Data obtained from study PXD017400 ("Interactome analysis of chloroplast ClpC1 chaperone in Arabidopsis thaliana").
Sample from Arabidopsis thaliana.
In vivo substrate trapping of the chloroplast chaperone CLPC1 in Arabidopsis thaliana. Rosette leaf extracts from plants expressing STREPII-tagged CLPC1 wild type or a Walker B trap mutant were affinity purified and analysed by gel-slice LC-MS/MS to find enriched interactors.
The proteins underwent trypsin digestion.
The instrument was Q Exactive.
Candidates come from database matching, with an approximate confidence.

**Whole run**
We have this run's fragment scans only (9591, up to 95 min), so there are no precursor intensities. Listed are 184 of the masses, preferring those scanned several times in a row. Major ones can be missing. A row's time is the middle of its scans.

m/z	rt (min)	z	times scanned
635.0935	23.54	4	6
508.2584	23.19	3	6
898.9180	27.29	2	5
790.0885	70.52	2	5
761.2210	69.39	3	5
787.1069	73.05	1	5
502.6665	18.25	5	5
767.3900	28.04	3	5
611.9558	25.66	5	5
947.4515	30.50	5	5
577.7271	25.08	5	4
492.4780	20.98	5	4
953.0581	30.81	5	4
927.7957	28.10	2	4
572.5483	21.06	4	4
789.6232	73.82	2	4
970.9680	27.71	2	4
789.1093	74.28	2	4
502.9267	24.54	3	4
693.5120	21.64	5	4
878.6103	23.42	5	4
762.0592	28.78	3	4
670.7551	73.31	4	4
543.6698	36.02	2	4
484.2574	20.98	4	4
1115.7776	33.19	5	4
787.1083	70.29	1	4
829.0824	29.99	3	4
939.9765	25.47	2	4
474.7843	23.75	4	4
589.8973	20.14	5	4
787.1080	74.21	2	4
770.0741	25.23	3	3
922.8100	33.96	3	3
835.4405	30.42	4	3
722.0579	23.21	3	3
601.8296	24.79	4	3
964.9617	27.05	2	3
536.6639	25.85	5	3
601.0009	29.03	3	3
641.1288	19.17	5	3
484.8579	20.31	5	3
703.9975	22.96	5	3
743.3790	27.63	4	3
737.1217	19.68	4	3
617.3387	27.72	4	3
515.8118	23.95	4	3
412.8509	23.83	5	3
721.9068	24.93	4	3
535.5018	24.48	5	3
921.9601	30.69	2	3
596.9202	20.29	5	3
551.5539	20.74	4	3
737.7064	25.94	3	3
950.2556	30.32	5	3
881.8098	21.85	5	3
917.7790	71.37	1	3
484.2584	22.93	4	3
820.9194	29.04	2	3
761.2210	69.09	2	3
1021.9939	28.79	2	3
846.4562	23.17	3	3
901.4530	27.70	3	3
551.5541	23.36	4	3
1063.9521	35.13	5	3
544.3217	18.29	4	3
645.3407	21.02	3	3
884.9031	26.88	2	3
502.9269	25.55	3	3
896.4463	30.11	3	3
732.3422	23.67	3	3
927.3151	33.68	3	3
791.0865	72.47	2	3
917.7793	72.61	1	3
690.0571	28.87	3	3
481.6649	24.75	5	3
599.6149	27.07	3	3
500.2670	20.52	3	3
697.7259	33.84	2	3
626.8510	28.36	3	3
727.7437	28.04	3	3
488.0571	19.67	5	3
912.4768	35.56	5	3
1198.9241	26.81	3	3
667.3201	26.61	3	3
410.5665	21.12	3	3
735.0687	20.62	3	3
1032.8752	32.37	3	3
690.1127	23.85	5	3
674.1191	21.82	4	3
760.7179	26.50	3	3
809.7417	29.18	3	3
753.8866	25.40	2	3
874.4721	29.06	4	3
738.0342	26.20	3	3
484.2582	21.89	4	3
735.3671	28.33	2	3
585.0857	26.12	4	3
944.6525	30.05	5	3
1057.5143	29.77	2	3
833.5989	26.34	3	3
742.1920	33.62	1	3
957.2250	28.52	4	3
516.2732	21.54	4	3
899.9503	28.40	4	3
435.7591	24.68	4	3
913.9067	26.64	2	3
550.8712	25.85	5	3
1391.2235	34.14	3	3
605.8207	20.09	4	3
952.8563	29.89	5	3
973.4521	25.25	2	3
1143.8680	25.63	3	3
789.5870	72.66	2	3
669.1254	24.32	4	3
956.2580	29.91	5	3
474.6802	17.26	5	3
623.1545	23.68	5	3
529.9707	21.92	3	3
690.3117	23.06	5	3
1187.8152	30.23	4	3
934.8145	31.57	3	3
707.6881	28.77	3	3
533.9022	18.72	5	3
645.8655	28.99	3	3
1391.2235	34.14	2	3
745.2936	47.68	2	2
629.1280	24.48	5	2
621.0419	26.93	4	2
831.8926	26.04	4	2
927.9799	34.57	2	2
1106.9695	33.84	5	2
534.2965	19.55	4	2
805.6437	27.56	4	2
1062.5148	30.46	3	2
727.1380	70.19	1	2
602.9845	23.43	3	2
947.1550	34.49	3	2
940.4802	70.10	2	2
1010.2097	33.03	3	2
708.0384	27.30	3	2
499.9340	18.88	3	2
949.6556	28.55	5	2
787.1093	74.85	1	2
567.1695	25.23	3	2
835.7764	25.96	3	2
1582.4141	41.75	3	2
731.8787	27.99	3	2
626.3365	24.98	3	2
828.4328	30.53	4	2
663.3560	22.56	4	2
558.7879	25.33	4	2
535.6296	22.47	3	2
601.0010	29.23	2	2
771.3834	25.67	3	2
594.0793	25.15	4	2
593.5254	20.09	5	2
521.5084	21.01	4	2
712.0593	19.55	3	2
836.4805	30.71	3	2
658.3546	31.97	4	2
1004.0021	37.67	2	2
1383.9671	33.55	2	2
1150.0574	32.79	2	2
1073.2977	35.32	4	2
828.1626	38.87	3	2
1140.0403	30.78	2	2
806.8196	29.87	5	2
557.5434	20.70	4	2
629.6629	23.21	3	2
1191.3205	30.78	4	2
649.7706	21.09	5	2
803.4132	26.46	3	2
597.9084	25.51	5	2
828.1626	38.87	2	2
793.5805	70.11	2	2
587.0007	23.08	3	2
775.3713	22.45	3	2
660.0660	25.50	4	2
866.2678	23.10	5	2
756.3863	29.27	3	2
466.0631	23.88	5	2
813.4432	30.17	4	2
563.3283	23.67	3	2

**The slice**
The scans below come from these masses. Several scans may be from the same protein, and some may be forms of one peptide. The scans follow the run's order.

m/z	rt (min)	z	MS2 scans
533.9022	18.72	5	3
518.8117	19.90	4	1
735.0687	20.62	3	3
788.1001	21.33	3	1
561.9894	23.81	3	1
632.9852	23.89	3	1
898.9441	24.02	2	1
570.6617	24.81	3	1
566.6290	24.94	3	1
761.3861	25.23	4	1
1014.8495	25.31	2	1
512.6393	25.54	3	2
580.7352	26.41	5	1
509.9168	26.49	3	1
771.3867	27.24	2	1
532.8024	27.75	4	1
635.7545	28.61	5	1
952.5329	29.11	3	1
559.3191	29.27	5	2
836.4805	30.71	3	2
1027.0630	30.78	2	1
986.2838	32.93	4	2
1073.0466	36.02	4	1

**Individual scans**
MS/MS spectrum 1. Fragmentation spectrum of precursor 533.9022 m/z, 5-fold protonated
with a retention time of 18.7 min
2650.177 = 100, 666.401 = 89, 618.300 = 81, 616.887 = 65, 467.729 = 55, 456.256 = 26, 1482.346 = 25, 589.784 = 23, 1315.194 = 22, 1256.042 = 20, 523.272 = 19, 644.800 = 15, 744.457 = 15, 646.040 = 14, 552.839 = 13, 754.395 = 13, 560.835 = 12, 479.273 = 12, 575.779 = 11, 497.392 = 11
Peaks accounted for: 467.729 [b9²⁺], 523.272 [b5], 589.784 [b11²⁺], 616.887 [y10²⁺], 618.300 [b12²⁺], 744.457 [y13²⁺]
Proposed peptide: AGTRHPQEGPFGVVINRPLHKNIK
Posterior probability: 60%
Source protein: F14M2.10 protein (F14M2.10, Q9LQ30), if the peptide is right

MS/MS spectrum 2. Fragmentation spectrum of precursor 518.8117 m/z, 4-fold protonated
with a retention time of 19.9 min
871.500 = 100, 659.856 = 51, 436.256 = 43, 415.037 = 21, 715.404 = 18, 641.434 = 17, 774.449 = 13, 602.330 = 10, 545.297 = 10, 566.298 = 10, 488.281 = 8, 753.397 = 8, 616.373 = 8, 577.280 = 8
Peaks accounted for: 436.256 [y8²⁺], 488.281 [y4], 566.298 [y10-NH3²⁺], 616.373 [y5], 641.434 [b6], 659.856 [y12²⁺], 774.449 [y7], 871.500 [y8]
Proposed peptide: TKKAVLIGINYPGTKAELR
Posterior probability: 90%
Source protein: Metacaspase-4 (AMC4, O64517)

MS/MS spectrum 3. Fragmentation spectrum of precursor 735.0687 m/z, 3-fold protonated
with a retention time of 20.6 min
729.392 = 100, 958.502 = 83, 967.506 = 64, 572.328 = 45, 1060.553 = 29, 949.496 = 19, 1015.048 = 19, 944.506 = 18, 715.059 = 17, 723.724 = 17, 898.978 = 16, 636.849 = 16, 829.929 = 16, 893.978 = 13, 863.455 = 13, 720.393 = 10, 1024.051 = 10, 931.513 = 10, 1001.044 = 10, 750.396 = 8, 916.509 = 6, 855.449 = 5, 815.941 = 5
Peaks accounted for: 572.328 [y9²⁺], 636.849 [y10²⁺], 729.392 [precursor-NH3³⁺], 829.929 [b14²⁺], 863.455 [y14²⁺], 893.978 [b15²⁺], 898.978 [y15²⁺], 916.509 [y7], 931.513 [b8], 949.496 [b16-H2O²⁺], 958.502 [b16²⁺], 967.506 [y16²⁺], 1015.048 [b17²⁺], 1060.553 [b9]
Proposed peptide: LRHAQVPEEARELEKELR
Posterior probability: 99%
Source protein: Chaperone protein ClpC1, chloroplastic (CLPC1, Q9FI56)

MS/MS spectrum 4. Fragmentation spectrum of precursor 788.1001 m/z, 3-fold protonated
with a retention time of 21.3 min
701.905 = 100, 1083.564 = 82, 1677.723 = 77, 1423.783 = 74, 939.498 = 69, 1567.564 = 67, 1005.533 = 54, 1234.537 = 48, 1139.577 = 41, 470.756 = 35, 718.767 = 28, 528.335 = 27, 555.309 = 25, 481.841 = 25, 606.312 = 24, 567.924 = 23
Peaks accounted for: 528.335 [y5], 555.309 [b11²⁺], 939.498 [y9], 1005.533 [y20²⁺], 1083.564 [y11], 1423.783 [b15]
Proposed peptide: APALAVTRDLTAVGSPENAPAKGR
Posterior probability: 60%
Source protein: Pyrophosphate--fructose 6-phosphate 1-phosphotransferase subunit beta 1 (PFP-BETA1, Q8W4M5), if the peptide is right

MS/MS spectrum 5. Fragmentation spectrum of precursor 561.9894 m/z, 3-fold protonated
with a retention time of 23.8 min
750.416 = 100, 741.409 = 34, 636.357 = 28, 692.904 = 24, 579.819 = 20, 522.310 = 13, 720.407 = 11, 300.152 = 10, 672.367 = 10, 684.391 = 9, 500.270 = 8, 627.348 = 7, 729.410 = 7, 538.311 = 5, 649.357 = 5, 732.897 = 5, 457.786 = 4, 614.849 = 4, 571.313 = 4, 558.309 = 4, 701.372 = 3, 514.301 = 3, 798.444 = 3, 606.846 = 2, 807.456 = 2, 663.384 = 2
Peaks accounted for: 300.152 [b3], 457.786 [y8²⁺], 522.310 [y9²⁺], 538.311 [y14³⁺], 571.313 [y10-NH3²⁺], 579.819 [y10²⁺], 627.348 [y11-H2O²⁺], 636.357 [y11²⁺], 684.391 [y12-NH3²⁺], 692.904 [y12²⁺], 741.409 [y13-H2O²⁺], 750.416 [y13²⁺], 798.444 [y14-NH3²⁺]
Proposed peptide: AIDLIDEAGSRVRLR
Posterior probability: 90%
Source protein: Chaperone protein ClpC1, chloroplastic (CLPC1, Q9FI56) (or a close relative)

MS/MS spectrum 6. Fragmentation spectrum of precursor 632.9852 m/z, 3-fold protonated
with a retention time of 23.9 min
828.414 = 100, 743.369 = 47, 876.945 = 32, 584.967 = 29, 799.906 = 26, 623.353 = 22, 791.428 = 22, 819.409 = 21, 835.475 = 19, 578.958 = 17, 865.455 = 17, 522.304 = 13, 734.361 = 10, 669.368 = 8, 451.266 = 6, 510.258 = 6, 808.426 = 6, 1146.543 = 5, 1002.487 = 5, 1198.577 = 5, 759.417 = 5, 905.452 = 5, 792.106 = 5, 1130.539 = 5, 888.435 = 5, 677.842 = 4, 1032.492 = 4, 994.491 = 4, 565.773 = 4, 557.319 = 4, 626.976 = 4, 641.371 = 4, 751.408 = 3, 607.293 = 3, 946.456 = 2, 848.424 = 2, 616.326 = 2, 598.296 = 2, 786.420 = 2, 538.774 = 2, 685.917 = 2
Peaks accounted for: 451.266 [y3], 522.304 [y4], 584.967 [y16³⁺], 623.353 [y5], 626.976 [precursor-H2O³⁺], 677.842 [y12²⁺], 734.361 [y13-H2O²⁺], 743.369 [y13²⁺], 751.408 [y6], 799.906 [y14²⁺], 808.426 [y7], 819.409 [y15-H2O²⁺], 828.414 [y15²⁺], 848.424 [y8-NH3], 865.455 [y8], 876.945 [y16²⁺], 905.452 [y17²⁺], 994.491 [y9], 1032.492 [b10], 1146.543 [b12], 1198.577 [y11]
Proposed peptide: SGPGIMRGFEGGQTALYR
Posterior probability: 99%
Source protein: Large ribosomal subunit protein uL15c (RPL15, P25873)

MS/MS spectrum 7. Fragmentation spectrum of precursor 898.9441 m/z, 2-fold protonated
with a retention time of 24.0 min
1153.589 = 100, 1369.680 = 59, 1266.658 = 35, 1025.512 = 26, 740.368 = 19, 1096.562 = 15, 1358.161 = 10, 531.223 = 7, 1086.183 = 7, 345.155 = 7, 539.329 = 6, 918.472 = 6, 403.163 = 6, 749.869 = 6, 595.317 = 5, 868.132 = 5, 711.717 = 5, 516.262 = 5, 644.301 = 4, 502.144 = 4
Peaks accounted for: 345.155 [internal LQC], 531.223 [b5], 595.317 [y4], 644.301 [b6], 740.368 [y13-H2O²⁺], 1025.512 [y8], 1096.562 [y9], 1153.589 [y10], 1266.658 [y11], 1369.680 [y12]
Proposed peptide: GELQCIGATTLDEYRK
Posterior probability: 45%
Not ruled out: GELQCIGATTIDEYRK 45%
The sequence fits with Ile and with Leu.
Source protein: Chaperone protein ClpC1, chloroplastic (CLPC1, Q9FI56) (or a close relative)

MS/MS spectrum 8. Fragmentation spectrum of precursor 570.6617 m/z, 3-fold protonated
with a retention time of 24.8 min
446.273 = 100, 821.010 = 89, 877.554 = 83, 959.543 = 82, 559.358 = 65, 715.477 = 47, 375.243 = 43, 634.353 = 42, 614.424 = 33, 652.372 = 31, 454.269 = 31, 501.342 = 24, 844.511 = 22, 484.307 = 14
Peaks accounted for: 454.269 [b4], 484.307 [y4-NH3], 501.342 [y4], 614.424 [y5], 634.353 [b6-H2O], 652.372 [b6], 715.477 [y6], 844.511 [y7], 959.543 [y8]
Proposed peptide: KVPEPTVDETIQILK
Posterior probability: 99%
Source protein: Chaperone protein ClpC1, chloroplastic (CLPC1, Q9FI56)

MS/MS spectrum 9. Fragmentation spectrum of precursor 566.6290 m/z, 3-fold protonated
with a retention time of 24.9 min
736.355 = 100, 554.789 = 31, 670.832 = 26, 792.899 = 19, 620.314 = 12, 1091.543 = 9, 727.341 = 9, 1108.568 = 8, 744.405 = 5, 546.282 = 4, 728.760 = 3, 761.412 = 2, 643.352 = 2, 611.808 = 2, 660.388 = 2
Peaks accounted for: 546.282 [y9-NH3²⁺], 554.789 [y9²⁺], 611.808 [y10-NH3²⁺], 620.314 [y10²⁺], 643.352 [y5-NH3], 660.388 [y5], 670.832 [y11²⁺], 727.341 [y12-H2O²⁺], 736.355 [y12²⁺], 744.405 [y6-NH3], 761.412 [y6], 792.899 [y13²⁺], 1091.543 [y9-NH3], 1108.568 [y9]
Proposed peptide: IIMTMPSYTSLERR
Posterior probability: 99%
Source protein: Bifunctional L-3-cyanoalanine synthase/cysteine synthase C1, mitochondrial (CYSC1, Q9S757)

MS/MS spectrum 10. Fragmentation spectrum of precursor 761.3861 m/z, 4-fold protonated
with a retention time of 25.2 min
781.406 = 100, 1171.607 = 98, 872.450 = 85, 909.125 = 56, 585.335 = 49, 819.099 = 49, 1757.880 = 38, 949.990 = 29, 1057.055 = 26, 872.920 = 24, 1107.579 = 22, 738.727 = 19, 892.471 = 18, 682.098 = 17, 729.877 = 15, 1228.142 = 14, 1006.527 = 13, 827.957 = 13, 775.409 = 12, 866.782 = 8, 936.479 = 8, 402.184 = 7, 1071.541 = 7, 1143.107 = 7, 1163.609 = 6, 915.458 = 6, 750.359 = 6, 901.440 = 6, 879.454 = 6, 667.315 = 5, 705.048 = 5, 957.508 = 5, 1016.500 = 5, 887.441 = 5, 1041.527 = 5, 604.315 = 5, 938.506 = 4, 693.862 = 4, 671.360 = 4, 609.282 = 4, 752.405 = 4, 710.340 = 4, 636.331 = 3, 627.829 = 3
Peaks accounted for: 402.184 [internal LQC(cam)], 585.335 [y5], 604.315 [y10²⁺], 671.360 [y16³⁺], 705.048 [y17³⁺], 738.727 [y18³⁺], 781.406 [y20³⁺], 819.099 [y21³⁺], 827.957 [y13²⁺], 872.450 [y22³⁺], 892.471 [y14²⁺], 949.990 [y15²⁺], 957.508 [y8], 1006.527 [y16²⁺], 1057.055 [y17²⁺], 1107.579 [y18²⁺], 1143.107 [y19²⁺], 1171.607 [y20²⁺], 1228.142 [y21²⁺]
Proposed peptide: GELQC(cam)IGATTLDEYRKHIEKDPALER
Posterior probability: 50%
Not ruled out: GELQC(cam)IGATTIDEYRKHIEKDPALER 50%
The sequence fits with Ile and with Leu.
Source protein: Chaperone protein ClpC1, chloroplastic (CLPC1, Q9FI56) (or a close relative)

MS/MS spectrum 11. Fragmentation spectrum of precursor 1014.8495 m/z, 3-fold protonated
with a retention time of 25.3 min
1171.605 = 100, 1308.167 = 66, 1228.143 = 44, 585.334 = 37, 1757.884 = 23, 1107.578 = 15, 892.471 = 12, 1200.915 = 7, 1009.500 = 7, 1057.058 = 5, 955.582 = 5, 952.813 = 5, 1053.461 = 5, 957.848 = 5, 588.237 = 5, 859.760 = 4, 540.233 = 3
Peaks accounted for: 585.334 [y5], 588.237 [b5], 892.471 [y14²⁺], 1057.058 [y17²⁺], 1107.578 [y18²⁺], 1171.605 [y20²⁺], 1228.143 [y21²⁺], 1308.167 [y22²⁺]
Proposed peptide: GELQC(cam)IGATTLDEYRKHIEKDPALER
Posterior probability: 45%
Not ruled out: GELQC(cam)IGATTIDEYRKHIEKDPALER 45%
The sequence fits with Ile and with Leu.
Source protein: Chaperone protein ClpC1, chloroplastic (CLPC1, Q9FI56) (or a close relative)

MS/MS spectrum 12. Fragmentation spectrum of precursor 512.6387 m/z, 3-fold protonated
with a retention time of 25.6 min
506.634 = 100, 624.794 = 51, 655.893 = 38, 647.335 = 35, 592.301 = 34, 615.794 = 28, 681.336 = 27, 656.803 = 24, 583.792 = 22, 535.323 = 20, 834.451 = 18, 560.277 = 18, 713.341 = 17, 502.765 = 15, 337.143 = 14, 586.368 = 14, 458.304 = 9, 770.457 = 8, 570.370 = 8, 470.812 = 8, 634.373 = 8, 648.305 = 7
Peaks accounted for: 337.143 [b3-NH3], 458.304 [y4], 506.634 [precursor-H2O³⁺], 535.323 [y9²⁺], 586.368 [y5], 655.893 [y11²⁺], 834.451 [b7-NH3]
Proposed peptide: QPQIERVVQILGR
Posterior probability: 90%
Source protein: Chaperone protein ClpC1, chloroplastic (CLPC1, Q9FI56)

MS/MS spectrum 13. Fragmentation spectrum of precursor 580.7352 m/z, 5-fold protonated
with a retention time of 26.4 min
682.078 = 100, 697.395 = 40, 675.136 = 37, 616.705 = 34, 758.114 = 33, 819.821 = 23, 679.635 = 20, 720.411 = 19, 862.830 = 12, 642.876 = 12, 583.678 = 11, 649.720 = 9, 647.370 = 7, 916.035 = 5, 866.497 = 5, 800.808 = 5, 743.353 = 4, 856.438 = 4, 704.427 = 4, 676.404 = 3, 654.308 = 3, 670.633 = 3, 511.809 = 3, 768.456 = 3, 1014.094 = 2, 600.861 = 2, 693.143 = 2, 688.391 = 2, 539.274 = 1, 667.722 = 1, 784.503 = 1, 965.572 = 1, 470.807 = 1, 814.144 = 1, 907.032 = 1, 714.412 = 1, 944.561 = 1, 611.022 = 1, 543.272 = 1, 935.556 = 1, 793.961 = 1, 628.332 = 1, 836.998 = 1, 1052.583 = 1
Peaks accounted for: 470.807 [y8²⁺], 583.678 [y15³⁺], 616.705 [y16³⁺], 628.332 [b6], 649.720 [y17³⁺], 682.078 [y18³⁺], 704.427 [y12²⁺], 720.411 [y19³⁺], 758.114 [y20³⁺], 768.456 [y13²⁺], 784.503 [y7], 800.808 [y21³⁺], 819.821 [y22³⁺], 856.438 [b8], 862.830 [y23³⁺], 866.497 [y15-NH3²⁺], 916.035 [y16-NH3²⁺], 965.572 [y17-NH3²⁺], 1014.094 [y18-NH3²⁺], 1052.583 [b10]
Proposed peptide: LAEEGKLDPVVGRQPQIERVVQILGR
Posterior probability: 99%
Source protein: Chaperone protein ClpC1, chloroplastic (CLPC1, Q9FI56)

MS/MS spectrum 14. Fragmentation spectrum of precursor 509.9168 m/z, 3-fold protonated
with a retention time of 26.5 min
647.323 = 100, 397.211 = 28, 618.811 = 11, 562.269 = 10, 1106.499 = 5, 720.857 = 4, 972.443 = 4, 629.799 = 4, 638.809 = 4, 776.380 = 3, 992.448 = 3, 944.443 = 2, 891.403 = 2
Peaks accounted for: 397.211 [y5²⁺], 562.269 [y8²⁺], 618.811 [y9²⁺], 638.809 [y10-NH3²⁺], 647.323 [y10²⁺], 720.857 [y11²⁺], 776.380 [y5-NH3], 1106.499 [y8-NH3]
Proposed peptide: SFGLNTDWREFR
Posterior probability: 90%
Source protein: F14M2.10 protein (F14M2.10, Q9LQ30)

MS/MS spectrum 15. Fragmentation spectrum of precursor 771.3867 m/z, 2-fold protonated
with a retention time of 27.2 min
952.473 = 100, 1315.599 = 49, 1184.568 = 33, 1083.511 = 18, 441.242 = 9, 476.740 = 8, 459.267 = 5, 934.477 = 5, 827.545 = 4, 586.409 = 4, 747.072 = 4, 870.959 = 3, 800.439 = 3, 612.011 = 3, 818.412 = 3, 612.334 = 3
Peaks accounted for: 459.267 [b4], 476.740 [y8²⁺], 952.473 [y8], 1083.511 [y9], 1184.568 [y10], 1315.599 [y11]
Proposed peptide: IIMTMPSYTSLER
Posterior probability: 90%
Source protein: Bifunctional L-3-cyanoalanine synthase/cysteine synthase C1, mitochondrial (CYSC1, Q9S757)

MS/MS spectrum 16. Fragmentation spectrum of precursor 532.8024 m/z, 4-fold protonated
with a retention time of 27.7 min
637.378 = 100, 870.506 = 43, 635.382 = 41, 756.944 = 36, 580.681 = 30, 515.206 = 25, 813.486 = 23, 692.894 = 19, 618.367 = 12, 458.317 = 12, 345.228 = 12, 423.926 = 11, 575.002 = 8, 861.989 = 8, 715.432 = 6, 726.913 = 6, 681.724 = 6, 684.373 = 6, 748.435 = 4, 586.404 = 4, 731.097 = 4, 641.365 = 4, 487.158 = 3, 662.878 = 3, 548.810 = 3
Peaks accounted for: 345.228 [y3], 423.926 [y11³⁺], 458.317 [y4], 580.681 [y15³⁺], 586.404 [y5], 618.367 [y16³⁺], 635.382 [y11²⁺], 637.378 [y17³⁺], 684.373 [y12-NH3²⁺], 692.894 [y12²⁺], 748.435 [y13-NH3²⁺], 756.944 [y13²⁺], 813.486 [y14²⁺], 861.989 [y15-NH3²⁺], 870.506 [y15²⁺]
Proposed peptide: SMGINLKDARVEVEKIIGR
Posterior probability: 99%
Source protein: Chaperone protein ClpC1, chloroplastic (CLPC1, Q9FI56)

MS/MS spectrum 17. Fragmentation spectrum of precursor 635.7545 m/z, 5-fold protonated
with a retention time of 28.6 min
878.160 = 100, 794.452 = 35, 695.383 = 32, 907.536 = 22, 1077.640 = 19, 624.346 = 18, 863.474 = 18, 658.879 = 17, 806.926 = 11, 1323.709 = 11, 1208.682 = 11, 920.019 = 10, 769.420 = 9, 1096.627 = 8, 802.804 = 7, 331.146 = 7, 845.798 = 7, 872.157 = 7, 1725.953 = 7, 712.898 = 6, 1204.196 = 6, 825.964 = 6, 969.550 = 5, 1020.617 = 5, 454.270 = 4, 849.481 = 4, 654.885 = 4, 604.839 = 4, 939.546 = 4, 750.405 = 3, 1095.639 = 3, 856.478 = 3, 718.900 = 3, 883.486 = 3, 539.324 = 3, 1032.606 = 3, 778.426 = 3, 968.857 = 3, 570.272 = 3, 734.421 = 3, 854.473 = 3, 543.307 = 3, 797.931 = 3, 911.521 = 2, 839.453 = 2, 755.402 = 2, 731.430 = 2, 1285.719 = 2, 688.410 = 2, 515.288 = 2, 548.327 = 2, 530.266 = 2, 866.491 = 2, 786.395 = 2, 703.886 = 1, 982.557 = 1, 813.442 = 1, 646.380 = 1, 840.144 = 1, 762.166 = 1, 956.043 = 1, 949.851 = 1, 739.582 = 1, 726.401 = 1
Peaks accounted for: 454.270 [y8²⁺], 539.324 [y10²⁺], 604.839 [y11²⁺], 624.346 [y5], 688.410 [y19³⁺], 695.383 [y6], 718.900 [y13²⁺], 769.420 [y14²⁺], 794.452 [y7], 802.804 [y22³⁺], 825.964 [y15²⁺], 866.491 [y16-H2O²⁺], 878.160 [y24³⁺], 907.536 [y8], 939.546 [y17²⁺], 1020.617 [y9], 1077.640 [y10], 1096.627 [y20²⁺], 1208.682 [y11], 1323.709 [y12]
Proposed peptide: IASGDVPETIEGKKVITLDMGLLVAGTKYR
Posterior probability: 99%
Source protein: Chaperone protein ClpC1, chloroplastic (CLPC1, Q9FI56)

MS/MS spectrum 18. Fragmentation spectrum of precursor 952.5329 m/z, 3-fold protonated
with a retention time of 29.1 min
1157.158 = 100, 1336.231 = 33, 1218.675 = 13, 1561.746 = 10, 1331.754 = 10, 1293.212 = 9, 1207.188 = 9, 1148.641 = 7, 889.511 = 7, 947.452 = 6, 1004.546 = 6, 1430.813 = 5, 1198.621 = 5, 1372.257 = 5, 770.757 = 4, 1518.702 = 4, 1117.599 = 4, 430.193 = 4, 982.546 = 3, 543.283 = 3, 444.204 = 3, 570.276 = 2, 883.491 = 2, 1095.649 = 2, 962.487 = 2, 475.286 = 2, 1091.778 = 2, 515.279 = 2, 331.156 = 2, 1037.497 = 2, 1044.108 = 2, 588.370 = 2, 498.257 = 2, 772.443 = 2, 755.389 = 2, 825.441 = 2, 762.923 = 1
Against scan 17, the neutral mass is about 319.16 Da lighter. Shifted by that mass: that scan's y7 to 475.286 (y5 here), y8 to 588.370 (y6 here), y11 to 889.511 (y9 here), y12 to 1004.546 (y10 here).
Peaks accounted for: 444.204 [b5], 475.286 [y5], 515.279 [a6], 543.283 [b6], 570.276 [internal PETIE], 588.370 [y6], 762.923 [b15²⁺], 889.511 [y9], 1004.546 [y10], 1044.108 [y20²⁺], 1148.641 [y22-NH3²⁺], 1157.158 [y22²⁺], 1218.675 [y12], 1331.754 [y13], 1336.231 [y26²⁺], 1430.813 [y14]
Proposed peptide: IASGDVPETIEGKKVITLDMGLLVAGTK
Posterior probability: 90%
Source protein: Chaperone protein ClpC1, chloroplastic (CLPC1, Q9FI56)

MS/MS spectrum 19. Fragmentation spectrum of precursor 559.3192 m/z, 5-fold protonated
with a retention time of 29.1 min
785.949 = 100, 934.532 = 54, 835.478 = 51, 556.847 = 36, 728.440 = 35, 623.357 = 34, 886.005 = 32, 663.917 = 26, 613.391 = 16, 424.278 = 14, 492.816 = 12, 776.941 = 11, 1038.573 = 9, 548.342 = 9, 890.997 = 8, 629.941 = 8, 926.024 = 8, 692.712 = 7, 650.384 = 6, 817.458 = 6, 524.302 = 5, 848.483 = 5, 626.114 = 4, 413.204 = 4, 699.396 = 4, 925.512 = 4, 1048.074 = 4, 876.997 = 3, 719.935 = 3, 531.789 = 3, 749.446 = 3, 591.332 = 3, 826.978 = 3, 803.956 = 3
Peaks accounted for: 413.204 [internal PTVD], 492.816 [y8²⁺], 524.302 [y13³⁺], 548.342 [y9-NH3²⁺], 556.847 [y9²⁺], 613.391 [y10²⁺], 623.357 [y16³⁺], 650.384 [internal PVKVPE], 663.917 [y11²⁺], 728.440 [y12²⁺], 776.941 [y13-H2O²⁺], 785.949 [y13²⁺], 826.978 [y14-NH3²⁺], 835.478 [y14²⁺], 876.997 [y15-H2O²⁺], 886.005 [y15²⁺], 925.512 [b8], 926.024 [y16-NH3²⁺], 934.532 [y16²⁺], 1038.573 [y18-H2O²⁺]
Proposed peptide: FQPVKVPEPTVDETIQILKGLRER
Posterior probability: 90%
Source protein: Chaperone protein ClpC1, chloroplastic (CLPC1, Q9FI56)

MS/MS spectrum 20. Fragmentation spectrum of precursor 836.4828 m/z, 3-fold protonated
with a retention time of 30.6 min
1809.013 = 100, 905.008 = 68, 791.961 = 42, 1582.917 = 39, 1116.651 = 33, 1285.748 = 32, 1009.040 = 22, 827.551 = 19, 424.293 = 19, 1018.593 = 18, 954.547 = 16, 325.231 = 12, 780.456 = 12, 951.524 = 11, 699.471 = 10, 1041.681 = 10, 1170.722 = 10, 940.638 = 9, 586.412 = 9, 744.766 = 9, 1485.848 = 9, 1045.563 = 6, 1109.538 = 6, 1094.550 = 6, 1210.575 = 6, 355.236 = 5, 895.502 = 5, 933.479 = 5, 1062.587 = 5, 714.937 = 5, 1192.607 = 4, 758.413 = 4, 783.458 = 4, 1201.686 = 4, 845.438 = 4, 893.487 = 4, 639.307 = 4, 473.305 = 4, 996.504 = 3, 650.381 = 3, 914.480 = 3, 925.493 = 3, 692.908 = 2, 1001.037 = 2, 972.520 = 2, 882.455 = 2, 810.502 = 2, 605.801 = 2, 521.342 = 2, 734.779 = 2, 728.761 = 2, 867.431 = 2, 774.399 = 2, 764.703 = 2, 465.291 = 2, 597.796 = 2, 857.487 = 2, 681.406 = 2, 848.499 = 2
Compared with scan 19, this peptide measures about 285.13 Da lighter. Shifted by that mass, divided by the ion's charge: scan 19's y11²⁺ to 521.342 (y9²⁺ here), y14²⁺ to 692.908 (y12²⁺ here), y16²⁺ to 791.961 (y14²⁺ here).
Peaks accounted for: 355.236 [internal IQI], 424.293 [internal PVKV], 521.342 [y9²⁺], 586.412 [y5], 681.406 [b6-H2O], 692.908 [y12²⁺], 744.766 [y20³⁺], 783.458 [y14-NH3²⁺], 791.961 [y14²⁺], 827.551 [y7], 905.008 [y16²⁺], 940.638 [y8], 954.547 [y17²⁺], 1009.040 [b18-H2O²⁺], 1018.593 [y18²⁺], 1041.681 [y9], 1116.651 [y20²⁺], 1170.722 [y10], 1285.748 [y11], 1485.848 [y13], 1582.917 [y14], 1809.013 [y16]
Proposed peptide: FQPVKVPEPTVDETIQILKGLR
Posterior probability: 99%
Source protein: Chaperone protein ClpC1, chloroplastic (CLPC1, Q9FI56)

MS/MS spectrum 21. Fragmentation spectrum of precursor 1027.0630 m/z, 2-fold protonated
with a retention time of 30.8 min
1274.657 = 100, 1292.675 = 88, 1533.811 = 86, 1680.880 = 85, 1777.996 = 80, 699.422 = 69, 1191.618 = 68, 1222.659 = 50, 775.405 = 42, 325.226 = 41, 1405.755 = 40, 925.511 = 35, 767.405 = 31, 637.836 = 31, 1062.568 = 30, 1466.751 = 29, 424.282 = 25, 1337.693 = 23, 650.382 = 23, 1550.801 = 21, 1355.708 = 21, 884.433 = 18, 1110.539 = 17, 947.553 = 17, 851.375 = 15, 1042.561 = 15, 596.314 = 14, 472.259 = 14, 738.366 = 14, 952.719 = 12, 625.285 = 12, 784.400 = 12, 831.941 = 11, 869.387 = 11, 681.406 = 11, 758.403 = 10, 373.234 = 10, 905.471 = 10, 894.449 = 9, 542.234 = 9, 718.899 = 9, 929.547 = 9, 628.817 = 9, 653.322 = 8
Peaks accounted for: 325.226 [internal PVK], 472.259 [b4], 650.382 [internal PVKVPE], 681.406 [b6-H2O], 699.422 [b6], 775.405 [b14-H2O²⁺], 784.400 [b14²⁺], 831.941 [b15-H2O²⁺], 925.511 [b8], 1222.659 [b11], 1337.693 [b12], 1466.751 [b13], 1680.880 [b15], 1777.996 [y16]
Proposed peptide: FQPVKVPEPTVDETIQIL
Posterior probability: 99%
Source protein: Chaperone protein ClpC1, chloroplastic (CLPC1, Q9FI56)

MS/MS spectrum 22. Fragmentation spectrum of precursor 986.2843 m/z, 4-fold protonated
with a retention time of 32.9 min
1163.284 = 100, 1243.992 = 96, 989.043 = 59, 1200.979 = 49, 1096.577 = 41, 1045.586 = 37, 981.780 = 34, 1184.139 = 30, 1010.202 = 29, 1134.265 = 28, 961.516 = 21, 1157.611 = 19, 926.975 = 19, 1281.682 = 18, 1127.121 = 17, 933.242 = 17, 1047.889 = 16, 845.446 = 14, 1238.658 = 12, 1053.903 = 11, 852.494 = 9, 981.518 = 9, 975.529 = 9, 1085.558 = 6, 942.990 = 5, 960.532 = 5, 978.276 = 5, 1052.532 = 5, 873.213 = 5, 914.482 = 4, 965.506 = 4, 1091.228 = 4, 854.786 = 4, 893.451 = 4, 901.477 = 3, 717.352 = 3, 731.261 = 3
Peaks accounted for: 845.446 [b15²⁺], 852.494 [y16²⁺], 926.975 [b16²⁺], 933.242 [y34⁴⁺], 960.532 [y18²⁺], 961.516 [y35⁴⁺], 981.780 [precursor-H2O⁴⁺], 989.043 [y19²⁺], 1045.586 [y20²⁺], 1096.577 [y30³⁺], 1127.121 [y21²⁺], 1134.265 [y31³⁺], 1163.284 [y32³⁺], 1184.139 [y22²⁺], 1200.979 [y33³⁺], 1243.992 [y34³⁺], 1281.682 [y35³⁺]
Proposed peptide: VLELSLEEARQLGHNYIGSEHLLLGLLREGEGVAAR
Posterior probability: 90%
Source protein: Chaperone protein ClpC1, chloroplastic (CLPC1, Q9FI56) (or a close relative)

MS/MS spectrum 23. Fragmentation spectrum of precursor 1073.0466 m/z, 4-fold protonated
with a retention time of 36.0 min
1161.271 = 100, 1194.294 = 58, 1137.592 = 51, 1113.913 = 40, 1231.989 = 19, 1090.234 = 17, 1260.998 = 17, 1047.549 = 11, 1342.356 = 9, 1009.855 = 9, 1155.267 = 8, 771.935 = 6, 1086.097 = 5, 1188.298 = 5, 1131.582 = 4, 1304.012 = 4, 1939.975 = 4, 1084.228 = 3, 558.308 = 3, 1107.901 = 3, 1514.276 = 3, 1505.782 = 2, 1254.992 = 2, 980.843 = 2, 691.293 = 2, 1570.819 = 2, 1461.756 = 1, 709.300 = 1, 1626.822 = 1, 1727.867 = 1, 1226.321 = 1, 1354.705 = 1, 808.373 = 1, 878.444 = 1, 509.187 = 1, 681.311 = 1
Peaks accounted for: 509.187 [b4], 558.308 [y10²⁺], 681.311 [a6], 691.293 [b6-H2O], 709.300 [b6], 771.935 [y14²⁺], 808.373 [b7], 980.843 [y25³⁺], 1009.855 [y26³⁺], 1047.549 [y27³⁺], 1086.097 [y19²⁺], 1090.234 [y28³⁺], 1113.913 [y29³⁺], 1137.592 [y30³⁺], 1161.271 [y31³⁺], 1194.294 [y32³⁺], 1231.989 [y33³⁺], 1260.998 [y34³⁺], 1304.012 [y35³⁺], 1342.356 [y36³⁺], 1461.756 [y25-H2O²⁺], 1514.276 [y26²⁺], 1570.819 [y27²⁺]
Proposed peptide: YTDESLVAAAQLSYQYISDRFLPDKAIDLIDEAGSRVR
Posterior probability: 90%
Source protein: Chaperone protein ClpC1, chloroplastic (CLPC1, Q9FI56)

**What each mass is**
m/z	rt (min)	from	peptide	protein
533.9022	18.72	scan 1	AGTRHPQEGPFGVVINRPLHKNIK (uncertain)	F14M2.10, if the peptide is right
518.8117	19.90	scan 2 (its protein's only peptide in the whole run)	TKKAVLIGINYPGTKAELR	AMC4 (rests on one peptide)
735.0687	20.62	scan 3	LRHAQVPEEARELEKELR	CLPC1
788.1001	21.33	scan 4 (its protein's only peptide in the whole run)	APALAVTRDLTAVGSPENAPAKGR (uncertain)	PFP-BETA1, if the peptide is right (rests on one peptide)
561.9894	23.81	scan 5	AIDLIDEAGSRVRLR	CLPC1 (or a close relative)
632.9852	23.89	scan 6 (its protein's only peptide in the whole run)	SGPGIMRGFEGGQTALYR	RPL15 (rests on one peptide)
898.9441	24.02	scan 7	GELQCIGATTLDEYRK (I or L uncertain)	CLPC1 (or a close relative)
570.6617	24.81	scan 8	KVPEPTVDETIQILK	CLPC1
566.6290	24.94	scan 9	IIMTMPSYTSLERR	CYSC1
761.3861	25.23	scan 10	GELQC(cam)IGATTLDEYRKHIEKDPALER (I or L uncertain)	CLPC1 (or a close relative)
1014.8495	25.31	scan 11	GELQC(cam)IGATTLDEYRKHIEKDPALER (I or L uncertain)	CLPC1 (or a close relative)
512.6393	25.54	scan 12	QPQIERVVQILGR	CLPC1
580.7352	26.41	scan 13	LAEEGKLDPVVGRQPQIERVVQILGR	CLPC1
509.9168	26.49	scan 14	SFGLNTDWREFR	F14M2.10
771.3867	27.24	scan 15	IIMTMPSYTSLER	CYSC1
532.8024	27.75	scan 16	SMGINLKDARVEVEKIIGR	CLPC1
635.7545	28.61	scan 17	IASGDVPETIEGKKVITLDMGLLVAGTKYR	CLPC1
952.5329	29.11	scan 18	IASGDVPETIEGKKVITLDMGLLVAGTK	CLPC1
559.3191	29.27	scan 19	FQPVKVPEPTVDETIQILKGLRER	CLPC1
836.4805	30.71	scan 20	FQPVKVPEPTVDETIQILKGLR	CLPC1
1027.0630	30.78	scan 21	FQPVKVPEPTVDETIQIL	CLPC1
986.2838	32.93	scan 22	VLELSLEEARQLGHNYIGSEHLLLGLLREGEGVAAR	CLPC1 (or a close relative)
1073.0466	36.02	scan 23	YTDESLVAAAQLSYQYISDRFLPDKAIDLIDEAGSRVR	CLPC1

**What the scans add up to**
- Scans 3, 5, 7, 8, 10, 11, 12, 13, 16, 17, 18, 19, 20, 21, 22 and 23: 15 peptides of Chaperone protein ClpC1, chloroplastic (CLPC1, Q9FI56). These scans cover residues 144-162, 180-215, 267-292, 319-348, 401-426, 428-451 and 460-515 of its 929 residues. 4 of the peptides could also come from a close relative.
- Scans 9 and 15: 2 peptides of Bifunctional L-3-cyanoalanine synthase/cysteine synthase C1, mitochondrial (CYSC1, Q9S757). These scans cover residues 137-150 of its 368 residues.